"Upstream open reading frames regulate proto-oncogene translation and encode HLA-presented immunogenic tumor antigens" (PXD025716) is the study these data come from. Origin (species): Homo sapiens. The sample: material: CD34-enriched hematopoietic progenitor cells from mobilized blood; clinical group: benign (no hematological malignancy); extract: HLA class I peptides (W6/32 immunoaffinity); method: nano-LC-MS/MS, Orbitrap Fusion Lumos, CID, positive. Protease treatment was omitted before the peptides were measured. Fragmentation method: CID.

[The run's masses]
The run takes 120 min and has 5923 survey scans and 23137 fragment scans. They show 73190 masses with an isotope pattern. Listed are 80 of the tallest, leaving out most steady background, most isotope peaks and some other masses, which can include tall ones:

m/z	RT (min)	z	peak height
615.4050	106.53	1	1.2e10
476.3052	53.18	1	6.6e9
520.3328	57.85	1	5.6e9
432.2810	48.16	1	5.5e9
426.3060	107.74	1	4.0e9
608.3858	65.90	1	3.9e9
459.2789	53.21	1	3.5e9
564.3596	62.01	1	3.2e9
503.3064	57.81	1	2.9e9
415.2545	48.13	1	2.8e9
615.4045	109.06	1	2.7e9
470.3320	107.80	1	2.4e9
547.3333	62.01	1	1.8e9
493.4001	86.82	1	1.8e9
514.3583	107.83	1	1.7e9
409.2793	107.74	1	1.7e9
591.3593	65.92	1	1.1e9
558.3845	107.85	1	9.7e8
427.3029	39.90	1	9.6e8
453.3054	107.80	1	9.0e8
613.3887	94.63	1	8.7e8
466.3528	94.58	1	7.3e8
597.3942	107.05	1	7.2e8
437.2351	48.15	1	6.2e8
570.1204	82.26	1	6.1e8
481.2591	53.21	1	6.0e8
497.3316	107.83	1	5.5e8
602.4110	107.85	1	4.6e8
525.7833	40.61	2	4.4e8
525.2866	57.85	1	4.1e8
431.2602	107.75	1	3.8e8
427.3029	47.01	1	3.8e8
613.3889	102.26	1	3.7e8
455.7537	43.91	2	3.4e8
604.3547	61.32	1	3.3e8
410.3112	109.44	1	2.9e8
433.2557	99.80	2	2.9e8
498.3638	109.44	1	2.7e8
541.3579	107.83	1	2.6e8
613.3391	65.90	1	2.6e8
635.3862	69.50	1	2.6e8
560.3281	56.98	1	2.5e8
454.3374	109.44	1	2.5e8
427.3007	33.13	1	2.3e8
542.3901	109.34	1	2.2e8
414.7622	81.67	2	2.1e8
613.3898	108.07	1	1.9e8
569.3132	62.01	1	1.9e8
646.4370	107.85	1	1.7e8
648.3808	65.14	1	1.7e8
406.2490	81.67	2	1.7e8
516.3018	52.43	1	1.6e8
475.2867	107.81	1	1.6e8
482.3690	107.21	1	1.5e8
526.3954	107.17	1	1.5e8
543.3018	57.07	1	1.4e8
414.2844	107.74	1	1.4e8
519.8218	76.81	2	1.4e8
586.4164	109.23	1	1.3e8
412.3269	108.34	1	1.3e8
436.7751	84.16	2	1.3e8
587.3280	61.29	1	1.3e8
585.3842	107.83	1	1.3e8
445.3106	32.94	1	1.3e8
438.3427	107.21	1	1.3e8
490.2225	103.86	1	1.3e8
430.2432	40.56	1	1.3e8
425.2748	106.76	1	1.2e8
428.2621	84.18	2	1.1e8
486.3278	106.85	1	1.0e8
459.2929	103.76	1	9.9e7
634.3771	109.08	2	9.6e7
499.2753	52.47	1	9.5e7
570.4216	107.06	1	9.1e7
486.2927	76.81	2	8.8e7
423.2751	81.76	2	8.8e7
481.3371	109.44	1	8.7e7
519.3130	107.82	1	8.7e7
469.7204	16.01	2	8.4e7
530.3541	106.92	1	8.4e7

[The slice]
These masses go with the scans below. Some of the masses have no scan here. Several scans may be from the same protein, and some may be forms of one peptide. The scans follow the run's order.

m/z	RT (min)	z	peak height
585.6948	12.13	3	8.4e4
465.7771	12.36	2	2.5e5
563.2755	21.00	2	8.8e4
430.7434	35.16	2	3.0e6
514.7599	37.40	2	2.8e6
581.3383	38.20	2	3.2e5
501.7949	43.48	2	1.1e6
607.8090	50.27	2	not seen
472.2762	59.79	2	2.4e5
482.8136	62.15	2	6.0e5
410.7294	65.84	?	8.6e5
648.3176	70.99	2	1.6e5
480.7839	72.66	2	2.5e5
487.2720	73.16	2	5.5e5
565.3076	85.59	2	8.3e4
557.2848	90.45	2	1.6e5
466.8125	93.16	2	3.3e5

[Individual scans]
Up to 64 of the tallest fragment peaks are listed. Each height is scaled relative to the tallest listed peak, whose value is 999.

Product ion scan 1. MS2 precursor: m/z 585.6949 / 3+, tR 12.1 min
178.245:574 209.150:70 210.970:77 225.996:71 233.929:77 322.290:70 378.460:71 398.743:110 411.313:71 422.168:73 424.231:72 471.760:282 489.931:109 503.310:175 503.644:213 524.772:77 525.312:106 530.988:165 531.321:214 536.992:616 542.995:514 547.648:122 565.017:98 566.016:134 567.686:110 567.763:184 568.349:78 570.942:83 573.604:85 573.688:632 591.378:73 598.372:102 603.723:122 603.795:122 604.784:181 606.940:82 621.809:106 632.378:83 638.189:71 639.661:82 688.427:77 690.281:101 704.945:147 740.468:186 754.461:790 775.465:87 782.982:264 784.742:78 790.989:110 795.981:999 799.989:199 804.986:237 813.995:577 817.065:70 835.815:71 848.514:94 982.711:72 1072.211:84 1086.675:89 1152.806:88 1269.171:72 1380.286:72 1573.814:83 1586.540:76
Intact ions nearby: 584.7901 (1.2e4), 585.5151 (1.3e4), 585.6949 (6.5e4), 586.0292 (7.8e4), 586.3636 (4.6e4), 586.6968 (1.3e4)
Top hit: unassigned

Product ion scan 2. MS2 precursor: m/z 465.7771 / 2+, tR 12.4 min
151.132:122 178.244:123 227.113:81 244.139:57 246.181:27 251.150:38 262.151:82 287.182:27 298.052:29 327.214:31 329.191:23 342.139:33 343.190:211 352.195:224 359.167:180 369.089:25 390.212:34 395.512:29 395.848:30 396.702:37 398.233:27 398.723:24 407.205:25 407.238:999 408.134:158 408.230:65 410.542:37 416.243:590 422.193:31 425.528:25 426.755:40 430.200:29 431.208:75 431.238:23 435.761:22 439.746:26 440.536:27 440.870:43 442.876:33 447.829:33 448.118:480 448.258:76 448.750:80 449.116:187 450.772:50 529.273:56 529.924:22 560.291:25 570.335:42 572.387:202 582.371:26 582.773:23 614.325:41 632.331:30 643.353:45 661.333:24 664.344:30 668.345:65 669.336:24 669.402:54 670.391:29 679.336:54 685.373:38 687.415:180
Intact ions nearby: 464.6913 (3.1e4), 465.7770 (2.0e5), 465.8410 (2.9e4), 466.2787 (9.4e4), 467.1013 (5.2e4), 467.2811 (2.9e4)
Top hit: SRDVARKV
Certainty: 99%
Also possible: nothing close
Protein: Oxysterol-binding protein 1 (OSBP, P22059)
Fragment matches:
mz,ion
227.113,b(2)-17
244.139,b(2)
246.181,y(2)
327.214,internal-VAR
342.139,b(3)-17
343.190,b(6)^2
359.167,b(3)
398.233,b(7)-18^2
398.723,b(7)-17^2
407.238,b(7)^2
529.273,b(5)
572.387,y(5)
668.345,b(6)-17
669.402,y(6)-18
670.391,y(6)-17
685.373,b(6)
687.415,y(6)

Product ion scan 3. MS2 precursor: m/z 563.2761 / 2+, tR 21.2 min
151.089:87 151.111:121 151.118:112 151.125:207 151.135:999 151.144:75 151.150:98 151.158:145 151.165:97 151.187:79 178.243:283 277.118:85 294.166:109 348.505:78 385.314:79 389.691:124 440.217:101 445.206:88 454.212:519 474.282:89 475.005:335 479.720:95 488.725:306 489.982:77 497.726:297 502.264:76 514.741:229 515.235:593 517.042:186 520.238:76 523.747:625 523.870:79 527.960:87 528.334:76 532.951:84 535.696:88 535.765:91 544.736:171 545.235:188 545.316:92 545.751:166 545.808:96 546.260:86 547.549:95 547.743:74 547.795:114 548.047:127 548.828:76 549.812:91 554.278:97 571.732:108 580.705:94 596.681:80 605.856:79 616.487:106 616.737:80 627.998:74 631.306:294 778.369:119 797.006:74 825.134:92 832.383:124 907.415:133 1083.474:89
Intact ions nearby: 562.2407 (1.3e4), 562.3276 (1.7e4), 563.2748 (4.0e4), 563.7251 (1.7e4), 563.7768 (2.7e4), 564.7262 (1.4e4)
Top hit: HRHAEFESL
Certainty: 99%
Also possible: nothing close
Protein: Lipopolysaccharide-responsive and beige-like anchor protein (LRBA, P50851)
Fragment matches:
mz,ion
294.166,b(2)
389.691,b(6)^2
445.206,b(7)-18^2
454.212,b(7)^2
488.725,b(8)-18^2
497.726,b(8)^2
502.264,b(4)
631.306,b(5)
778.369,b(6)
832.383,y(7)
907.415,b(7)

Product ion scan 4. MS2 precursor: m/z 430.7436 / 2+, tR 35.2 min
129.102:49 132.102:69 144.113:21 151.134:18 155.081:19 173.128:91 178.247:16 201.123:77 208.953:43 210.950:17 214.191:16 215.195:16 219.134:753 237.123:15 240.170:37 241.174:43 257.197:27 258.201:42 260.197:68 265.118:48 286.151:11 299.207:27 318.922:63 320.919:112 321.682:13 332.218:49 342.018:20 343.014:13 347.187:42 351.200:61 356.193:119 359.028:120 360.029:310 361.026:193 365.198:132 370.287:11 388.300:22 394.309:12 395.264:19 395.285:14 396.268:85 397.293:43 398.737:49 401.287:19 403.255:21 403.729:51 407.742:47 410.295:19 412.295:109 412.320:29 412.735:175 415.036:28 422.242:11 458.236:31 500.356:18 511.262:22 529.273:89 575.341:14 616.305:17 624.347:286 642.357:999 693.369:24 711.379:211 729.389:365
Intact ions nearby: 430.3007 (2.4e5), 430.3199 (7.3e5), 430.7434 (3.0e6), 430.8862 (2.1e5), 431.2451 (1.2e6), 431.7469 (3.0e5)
Top hit: ERATAISL
Certainty: 99%
Also possible: nothing close
Protein: Transcription elongation factor SPT5 (SUPT5H, O00267)
Fragment matches:
mz,ion
132.102,y(1)
201.123,y(2)-18
219.134,y(2)
286.151,b(2)
321.682,b(6)^2
332.218,y(3)
356.193,b(7)-18^2
365.198,b(7)^2
403.255,y(4)
458.236,b(4)
511.262,b(5)-18
529.273,b(5)
575.341,y(6)
624.347,b(6)-18
642.357,b(6)
711.379,b(7)-18
729.389,b(7)

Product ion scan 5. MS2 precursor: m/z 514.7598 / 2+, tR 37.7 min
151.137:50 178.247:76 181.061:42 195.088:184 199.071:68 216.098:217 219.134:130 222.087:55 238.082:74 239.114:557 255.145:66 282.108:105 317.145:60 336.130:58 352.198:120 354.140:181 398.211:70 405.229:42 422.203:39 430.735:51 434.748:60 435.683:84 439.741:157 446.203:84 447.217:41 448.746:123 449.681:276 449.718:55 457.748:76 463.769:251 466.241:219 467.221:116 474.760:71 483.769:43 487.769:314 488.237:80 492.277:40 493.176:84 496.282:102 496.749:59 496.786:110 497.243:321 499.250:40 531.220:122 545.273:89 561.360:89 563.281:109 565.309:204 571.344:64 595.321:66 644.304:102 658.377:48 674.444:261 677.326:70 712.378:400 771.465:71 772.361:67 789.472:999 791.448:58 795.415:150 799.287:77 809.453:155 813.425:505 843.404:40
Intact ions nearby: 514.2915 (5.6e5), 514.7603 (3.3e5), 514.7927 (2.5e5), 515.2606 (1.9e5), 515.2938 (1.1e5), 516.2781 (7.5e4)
Top hit: SQTFVNPHV
Certainty: 99%
Also possible: nothing close
Protein: Serine/threonine-protein kinase VRK3 (VRK3, Q8IV63)
Fragment matches:
mz,ion
199.071,b(2)-17
216.098,b(2)
255.145,y(2)
317.145,b(3)
352.198,y(3)
398.211,y(7)-18^2
446.203,b(4)-18
447.217,b(8)-18^2
466.241,y(4)
545.273,b(5)-18
563.281,b(5)
565.309,y(5)
677.326,b(6)
712.378,y(6)
795.415,y(7)-18
813.425,y(7)
Likely also present: THDLKTLSL/2 at m/z 514.29, with y(2) 219.134, b(2) 239.114, b(3) 354.140, b(4) 467.221, y(5) 561.360, b(5) 595.321, y(6) 674.444, y(7) 789.472, b(7) 809.453

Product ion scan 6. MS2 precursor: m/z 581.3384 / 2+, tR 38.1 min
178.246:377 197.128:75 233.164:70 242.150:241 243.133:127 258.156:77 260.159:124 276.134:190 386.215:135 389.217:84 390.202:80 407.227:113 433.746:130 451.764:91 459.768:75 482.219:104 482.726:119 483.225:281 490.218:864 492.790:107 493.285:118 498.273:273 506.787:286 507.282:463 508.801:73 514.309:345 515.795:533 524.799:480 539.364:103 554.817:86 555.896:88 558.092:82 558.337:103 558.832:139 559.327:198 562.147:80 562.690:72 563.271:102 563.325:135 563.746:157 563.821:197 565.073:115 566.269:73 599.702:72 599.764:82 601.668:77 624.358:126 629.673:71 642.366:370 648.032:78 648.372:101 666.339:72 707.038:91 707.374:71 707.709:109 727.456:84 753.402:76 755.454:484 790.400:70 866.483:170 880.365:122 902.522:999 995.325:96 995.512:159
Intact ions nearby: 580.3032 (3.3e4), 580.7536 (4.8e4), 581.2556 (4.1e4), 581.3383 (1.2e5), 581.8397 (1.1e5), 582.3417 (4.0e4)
Top hit: TRQKQLFQL
Certainty: 99%
Also possible: nothing close
Protein: Mortality factor 4-like protein 2 (MORF4L2, Q15014)
Fragment matches:
mz,ion
242.150,y(2)-18
243.133,y(2)-17
258.156,b(2)
260.159,y(2)
386.215,b(3)
389.217,y(3)-18
390.202,y(3)-17
407.227,y(3)
451.764,b(7)^2
506.787,b(8)-18^2
507.282,b(8)-17^2
514.309,b(4)
515.795,b(8)^2
624.358,b(5)-18
642.366,b(5)
648.372,y(5)
727.456,a(6)
755.454,b(6)
902.522,b(7)

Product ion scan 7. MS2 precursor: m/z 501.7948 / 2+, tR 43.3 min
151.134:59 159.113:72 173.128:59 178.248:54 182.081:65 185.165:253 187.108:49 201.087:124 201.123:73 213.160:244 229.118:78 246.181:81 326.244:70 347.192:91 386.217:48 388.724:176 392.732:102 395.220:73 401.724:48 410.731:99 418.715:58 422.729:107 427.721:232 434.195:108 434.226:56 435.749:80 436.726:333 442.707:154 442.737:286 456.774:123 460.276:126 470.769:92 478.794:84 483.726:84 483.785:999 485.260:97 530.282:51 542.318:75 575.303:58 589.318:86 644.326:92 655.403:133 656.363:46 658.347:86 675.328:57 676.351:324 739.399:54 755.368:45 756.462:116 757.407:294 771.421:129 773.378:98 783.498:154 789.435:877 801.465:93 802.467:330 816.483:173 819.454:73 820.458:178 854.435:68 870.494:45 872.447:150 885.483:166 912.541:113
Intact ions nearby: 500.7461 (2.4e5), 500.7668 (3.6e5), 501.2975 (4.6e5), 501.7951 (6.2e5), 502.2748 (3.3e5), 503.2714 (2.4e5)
Top hit: VTTDIQVKV
Certainty: 90%
Also possible: nothing close
Protein: Transcription elongation factor SPT5 (SUPT5H, O00267)
Fragment matches:
mz,ion
173.128,a(2)
201.123,b(2)
246.181,y(2)
392.732,y(7)-18^2
530.282,b(5)
739.399,b(7)-18
757.407,b(7)
802.467,y(7)

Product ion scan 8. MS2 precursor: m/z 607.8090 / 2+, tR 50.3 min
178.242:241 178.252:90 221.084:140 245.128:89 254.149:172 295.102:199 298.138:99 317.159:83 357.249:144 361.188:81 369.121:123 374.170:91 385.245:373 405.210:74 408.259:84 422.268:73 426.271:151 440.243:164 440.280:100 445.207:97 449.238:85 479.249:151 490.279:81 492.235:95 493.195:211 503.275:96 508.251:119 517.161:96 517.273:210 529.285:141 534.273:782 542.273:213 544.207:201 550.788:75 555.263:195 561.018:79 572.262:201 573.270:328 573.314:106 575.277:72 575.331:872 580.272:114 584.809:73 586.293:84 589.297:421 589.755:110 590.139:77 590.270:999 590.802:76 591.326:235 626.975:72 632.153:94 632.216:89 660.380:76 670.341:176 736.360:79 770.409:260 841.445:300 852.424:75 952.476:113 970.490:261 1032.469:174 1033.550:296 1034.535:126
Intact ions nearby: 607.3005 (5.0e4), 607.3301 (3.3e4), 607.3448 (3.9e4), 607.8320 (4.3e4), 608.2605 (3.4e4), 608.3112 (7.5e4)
Top hit: FPEAYKPTVY
Certainty: 99%
Also possible: nothing close
Protein: Rho-related GTP-binding protein RhoH (RHOH, Q15669)
Fragment matches:
mz,ion
245.128,b(2)
298.138,internal-PEA
374.170,b(3)
426.271,internal-KPTV
445.207,b(4)
479.249,y(4)
517.273,b(9)^2
534.273,y(9)^2
589.297,internal-PEAYK
736.360,b(6)
770.409,y(6)
841.445,y(7)
952.476,y(8)-18
970.490,y(8)

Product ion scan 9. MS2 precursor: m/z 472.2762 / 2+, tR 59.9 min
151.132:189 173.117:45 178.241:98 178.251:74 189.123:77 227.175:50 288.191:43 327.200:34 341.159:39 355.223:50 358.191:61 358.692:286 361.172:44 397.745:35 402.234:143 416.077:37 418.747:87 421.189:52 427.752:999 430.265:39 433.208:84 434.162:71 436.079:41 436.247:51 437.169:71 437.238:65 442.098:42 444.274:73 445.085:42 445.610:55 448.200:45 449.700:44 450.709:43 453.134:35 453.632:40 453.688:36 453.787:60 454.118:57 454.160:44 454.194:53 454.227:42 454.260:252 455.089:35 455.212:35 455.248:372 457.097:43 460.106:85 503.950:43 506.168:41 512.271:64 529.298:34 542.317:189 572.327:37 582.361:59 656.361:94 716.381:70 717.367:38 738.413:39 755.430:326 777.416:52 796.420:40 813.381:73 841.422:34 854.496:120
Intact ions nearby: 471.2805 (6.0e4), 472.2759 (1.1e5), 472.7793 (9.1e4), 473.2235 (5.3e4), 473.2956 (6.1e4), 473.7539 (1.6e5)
Top hit: ILTDVNVVA
Certainty: 99%
Also possible: nothing close
Protein: Serine/threonine-protein kinase ATR (ATR, Q13535)
Fragment matches:
mz,ion
189.123,y(2)
227.175,b(2)
288.191,y(3)
402.234,y(4)
542.317,b(5)
656.361,b(6)
755.430,b(7)
854.496,b(8)

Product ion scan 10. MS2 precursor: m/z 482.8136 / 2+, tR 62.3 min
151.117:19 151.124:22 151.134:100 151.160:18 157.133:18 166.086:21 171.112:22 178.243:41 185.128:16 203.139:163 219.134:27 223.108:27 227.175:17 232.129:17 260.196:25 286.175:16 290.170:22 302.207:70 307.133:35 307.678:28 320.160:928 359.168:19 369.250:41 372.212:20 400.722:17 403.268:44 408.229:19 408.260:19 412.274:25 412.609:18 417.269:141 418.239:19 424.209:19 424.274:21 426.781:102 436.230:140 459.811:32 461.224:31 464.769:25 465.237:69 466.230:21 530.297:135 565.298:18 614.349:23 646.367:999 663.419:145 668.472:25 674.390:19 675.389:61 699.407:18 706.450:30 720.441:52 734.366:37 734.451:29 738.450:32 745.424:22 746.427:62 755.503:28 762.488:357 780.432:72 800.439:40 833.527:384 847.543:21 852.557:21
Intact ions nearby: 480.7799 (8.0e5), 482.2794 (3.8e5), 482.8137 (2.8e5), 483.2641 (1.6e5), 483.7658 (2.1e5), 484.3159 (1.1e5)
Top hit: LLSHVIVAL
Certainty: 98%
Also possible: nothing close
Protein: Serine/threonine-protein kinase ATR (ATR, Q13535)
Fragment matches:
mz,ion
185.128,y(2)-18
203.139,y(2)
227.175,b(2)
302.207,y(3)
408.260,b(8)-18^2
417.269,b(8)^2
663.419,b(6)
720.441,y(7)-18
738.450,y(7)
762.488,b(7)
833.527,b(8)
Likely also present: NHALPLPGF/2 at m/z 483.26, with y(1) 166.086, y(2) 223.108, y(3) 320.160, b(4) 436.230, y(5) 530.297, b(6) 646.367, b(8) 800.439

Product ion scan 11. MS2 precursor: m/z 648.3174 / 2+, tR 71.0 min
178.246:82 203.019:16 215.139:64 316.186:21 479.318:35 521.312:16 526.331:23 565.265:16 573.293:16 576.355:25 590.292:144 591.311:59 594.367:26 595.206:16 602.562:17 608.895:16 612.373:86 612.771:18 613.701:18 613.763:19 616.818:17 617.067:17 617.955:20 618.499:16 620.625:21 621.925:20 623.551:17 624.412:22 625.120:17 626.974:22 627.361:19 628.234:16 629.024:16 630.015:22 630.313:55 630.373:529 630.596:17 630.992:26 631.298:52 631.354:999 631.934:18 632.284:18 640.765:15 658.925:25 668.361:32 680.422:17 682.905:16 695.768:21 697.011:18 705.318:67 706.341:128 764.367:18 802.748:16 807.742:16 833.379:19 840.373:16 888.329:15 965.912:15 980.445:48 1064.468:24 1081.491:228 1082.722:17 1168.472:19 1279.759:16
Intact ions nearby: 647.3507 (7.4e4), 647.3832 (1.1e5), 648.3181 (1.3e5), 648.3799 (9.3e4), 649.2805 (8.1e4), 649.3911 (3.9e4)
Top hit: AQYNLDQFTPV
Certainty: 99%
Also possible: nothing close
Protein: F-actin-capping protein subunit alpha-2 (CAPZA2, P47755)
Fragment matches:
mz,ion
215.139,y(2)
316.186,y(3)
590.292,b(5)
591.311,y(5)
705.318,b(6)
706.341,y(6)
833.379,b(7)
980.445,b(8)
1064.468,b(9)-17
1081.491,b(9)

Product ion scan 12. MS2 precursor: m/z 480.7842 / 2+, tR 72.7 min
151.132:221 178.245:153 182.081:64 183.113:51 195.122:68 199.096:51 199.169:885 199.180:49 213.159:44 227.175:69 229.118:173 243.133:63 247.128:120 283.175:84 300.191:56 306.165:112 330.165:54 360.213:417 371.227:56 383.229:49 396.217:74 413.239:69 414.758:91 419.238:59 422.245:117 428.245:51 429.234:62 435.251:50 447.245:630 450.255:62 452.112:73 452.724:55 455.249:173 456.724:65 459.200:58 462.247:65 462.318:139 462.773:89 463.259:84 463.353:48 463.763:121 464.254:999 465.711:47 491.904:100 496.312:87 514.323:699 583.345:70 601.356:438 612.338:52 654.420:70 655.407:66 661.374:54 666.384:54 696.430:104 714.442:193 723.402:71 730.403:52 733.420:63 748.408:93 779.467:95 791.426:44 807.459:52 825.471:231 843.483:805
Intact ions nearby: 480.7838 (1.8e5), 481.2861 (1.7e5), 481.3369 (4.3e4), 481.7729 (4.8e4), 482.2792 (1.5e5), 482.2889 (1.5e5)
Top hit: VLSTLSLEV
Certainty: 99%
Also possible: nothing close
Protein: Lipopolysaccharide-responsive and beige-like anchor protein (LRBA, P50851)
Fragment matches:
mz,ion
213.159,b(2)
229.118,y(2)-18
243.133,internal-LE
247.128,y(2)
300.191,b(3)
330.165,internal-SLE
360.213,y(3)
383.229,b(4)-18
429.234,y(4)-18
447.245,y(4)
496.312,b(5)-18
514.323,b(5)
583.345,b(6)-18
601.356,b(6)
661.374,y(6)
696.430,b(7)-18
714.442,b(7)
730.403,y(7)-18
748.408,y(7)
825.471,b(8)-18
843.483,b(8)

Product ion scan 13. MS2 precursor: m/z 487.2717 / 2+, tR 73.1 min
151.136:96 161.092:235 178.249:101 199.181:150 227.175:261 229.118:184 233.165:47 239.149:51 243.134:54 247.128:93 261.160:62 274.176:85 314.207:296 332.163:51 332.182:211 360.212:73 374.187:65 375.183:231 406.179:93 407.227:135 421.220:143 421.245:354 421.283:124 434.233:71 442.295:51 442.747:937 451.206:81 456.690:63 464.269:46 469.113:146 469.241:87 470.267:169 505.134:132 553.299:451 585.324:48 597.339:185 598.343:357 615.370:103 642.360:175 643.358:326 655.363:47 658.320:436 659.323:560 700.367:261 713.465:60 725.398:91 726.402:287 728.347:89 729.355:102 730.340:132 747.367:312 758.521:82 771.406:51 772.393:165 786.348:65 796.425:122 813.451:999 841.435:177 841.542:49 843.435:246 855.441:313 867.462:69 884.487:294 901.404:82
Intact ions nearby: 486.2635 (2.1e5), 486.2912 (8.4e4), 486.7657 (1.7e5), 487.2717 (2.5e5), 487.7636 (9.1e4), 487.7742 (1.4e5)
Top hit: LLPDNFIAA
Certainty: 99%
Also possible: nothing close
Protein: S-formylglutathione hydrolase (ESD, P10768)
Fragment matches:
mz,ion
161.092,y(2)
199.181,a(2)
227.175,b(2)
274.176,y(3)
421.245,y(4)
553.299,b(5)
658.320,internal-PDNFIA
700.367,b(6)
729.355,y(7)-18
730.340,y(7)-17
747.367,y(7)
796.425,b(7)-17
813.451,b(7)
867.462,b(8)-17
884.487,b(8)

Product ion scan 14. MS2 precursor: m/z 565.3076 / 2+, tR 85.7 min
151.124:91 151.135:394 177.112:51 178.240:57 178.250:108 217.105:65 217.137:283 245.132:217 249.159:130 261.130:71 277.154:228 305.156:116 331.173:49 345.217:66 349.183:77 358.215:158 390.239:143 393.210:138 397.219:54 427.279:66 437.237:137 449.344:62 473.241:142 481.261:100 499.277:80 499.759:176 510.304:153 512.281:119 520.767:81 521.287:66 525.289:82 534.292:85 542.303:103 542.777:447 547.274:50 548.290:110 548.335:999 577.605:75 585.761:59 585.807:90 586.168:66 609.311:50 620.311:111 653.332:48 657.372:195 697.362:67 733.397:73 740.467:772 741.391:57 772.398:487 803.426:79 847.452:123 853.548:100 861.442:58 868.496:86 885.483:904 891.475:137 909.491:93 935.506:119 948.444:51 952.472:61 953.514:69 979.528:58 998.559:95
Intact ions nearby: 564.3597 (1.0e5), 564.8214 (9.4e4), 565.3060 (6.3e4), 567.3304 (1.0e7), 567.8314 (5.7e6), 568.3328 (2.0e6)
Top hit: MLLDFIQHI
Certainty: 99%
Also possible: nothing close
Protein: Serine/threonine-protein kinase ATR (ATR, Q13535)
Fragment matches:
mz,ion
217.137,a(2)
245.132,b(2)
358.215,b(3)
397.219,y(3)
473.241,b(4)
499.759,b(8)^2
510.304,y(4)
620.311,b(5)
657.372,y(5)
733.397,b(6)
772.398,y(6)
885.483,y(7)
998.559,y(8)

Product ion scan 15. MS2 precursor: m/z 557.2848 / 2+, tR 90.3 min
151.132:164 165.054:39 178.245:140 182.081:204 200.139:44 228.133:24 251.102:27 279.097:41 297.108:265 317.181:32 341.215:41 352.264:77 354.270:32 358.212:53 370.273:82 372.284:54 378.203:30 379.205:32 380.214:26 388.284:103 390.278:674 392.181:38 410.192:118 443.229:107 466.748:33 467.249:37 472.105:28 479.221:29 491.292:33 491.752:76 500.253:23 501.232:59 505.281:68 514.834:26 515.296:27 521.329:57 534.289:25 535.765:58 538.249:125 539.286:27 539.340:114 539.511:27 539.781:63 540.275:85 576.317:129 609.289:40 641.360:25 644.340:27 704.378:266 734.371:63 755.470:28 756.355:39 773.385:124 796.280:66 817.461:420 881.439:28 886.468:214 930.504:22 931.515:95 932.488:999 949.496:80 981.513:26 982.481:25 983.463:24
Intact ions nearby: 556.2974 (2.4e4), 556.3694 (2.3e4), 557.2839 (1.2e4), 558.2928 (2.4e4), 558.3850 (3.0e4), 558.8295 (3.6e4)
Top hit: FPLFAQLDY
Certainty: 99%
Also possible: nothing close
Protein: Lipopolysaccharide-responsive and beige-like anchor protein (LRBA, P50851)
Fragment matches:
mz,ion
182.081,y(1)
279.097,y(2)-18
297.108,y(2)
358.212,b(3)
392.181,y(3)-18
410.192,y(3)
505.281,b(4)
538.249,y(4)
576.317,b(5)
609.289,y(5)
704.378,b(6)
756.355,y(6)
817.461,b(7)
932.488,b(8)
Likely also present: NLLEEVFHL/2 at m/z 557.30, with b(2) 228.133, b(3) 341.215, y(4) 515.296, y(5) 644.340, y(6) 773.385, y(7) 886.468

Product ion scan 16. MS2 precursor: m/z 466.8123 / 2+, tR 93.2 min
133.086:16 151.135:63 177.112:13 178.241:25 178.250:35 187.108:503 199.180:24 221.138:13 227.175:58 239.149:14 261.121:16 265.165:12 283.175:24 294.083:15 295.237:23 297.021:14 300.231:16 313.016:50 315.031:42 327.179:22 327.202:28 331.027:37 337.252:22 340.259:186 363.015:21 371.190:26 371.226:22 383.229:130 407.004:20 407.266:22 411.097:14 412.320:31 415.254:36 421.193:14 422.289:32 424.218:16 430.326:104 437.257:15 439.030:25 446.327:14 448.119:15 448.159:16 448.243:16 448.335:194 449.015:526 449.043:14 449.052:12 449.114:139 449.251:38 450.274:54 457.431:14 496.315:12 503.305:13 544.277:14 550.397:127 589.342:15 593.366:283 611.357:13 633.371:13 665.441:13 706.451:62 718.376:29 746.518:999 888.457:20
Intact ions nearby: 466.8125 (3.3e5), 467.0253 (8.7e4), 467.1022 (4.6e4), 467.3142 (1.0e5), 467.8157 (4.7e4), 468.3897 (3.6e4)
Top hit: LLLPLPVPA
Certainty: 99%
Also possible: nothing close
Protein: Perforin-1 (PRF1, P14222)
Fragment matches:
mz,ion
187.108,y(2)
199.180,a(2)
227.175,b(2)
340.259,b(3)
383.229,y(4)
407.266,internal-PLPV
496.315,y(5)
550.397,b(5)
593.366,y(6)
706.451,y(7)
746.518,b(7)

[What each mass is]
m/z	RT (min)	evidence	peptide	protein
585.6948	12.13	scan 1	unlabelled	-
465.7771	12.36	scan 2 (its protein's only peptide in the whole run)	SRDVARKV	OSBP (rests on one peptide)
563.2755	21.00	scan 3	HRHAEFESL	LRBA
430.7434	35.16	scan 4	ERATAISL	SUPT5H
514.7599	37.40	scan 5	SQTFVNPHV	VRK3
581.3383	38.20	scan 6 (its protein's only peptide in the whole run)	TRQKQLFQL	MORF4L2 (rests on one peptide)
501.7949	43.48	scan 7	VTTDIQVKV	SUPT5H
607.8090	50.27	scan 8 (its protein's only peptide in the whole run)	FPEAYKPTVY	RHOH (rests on one peptide)
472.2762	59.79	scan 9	ILTDVNVVA	ATR
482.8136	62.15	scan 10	LLSHVIVAL	ATR
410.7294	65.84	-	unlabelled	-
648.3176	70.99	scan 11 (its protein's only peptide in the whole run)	AQYNLDQFTPV	CAPZA2 (rests on one peptide)
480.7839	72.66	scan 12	VLSTLSLEV	LRBA
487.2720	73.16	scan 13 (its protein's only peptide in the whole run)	LLPDNFIAA	ESD (rests on one peptide)
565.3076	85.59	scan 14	MLLDFIQHI	ATR
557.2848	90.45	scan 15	FPLFAQLDY	LRBA
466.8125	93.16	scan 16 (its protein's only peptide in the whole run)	LLLPLPVPA	PRF1 (rests on one peptide)

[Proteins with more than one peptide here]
- Scans 3, 12 and 15: 3 peptides of Lipopolysaccharide-responsive and beige-like anchor protein (LRBA, P50851). These scans cover residues 477-485, 1640-1648 and 1912-1920 of its 2863 residues.
- Scans 4 and 7: 2 peptides of Transcription elongation factor SPT5 (SUPT5H, O00267). These scans cover residues 189-196 and 980-988 of its 1087 residues.
- Scans 9, 10 and 14: 3 peptides of Serine/threonine-protein kinase ATR (ATR, Q13535). These scans cover residues 44-52, 67-75 and 1211-1219 of its 2644 residues.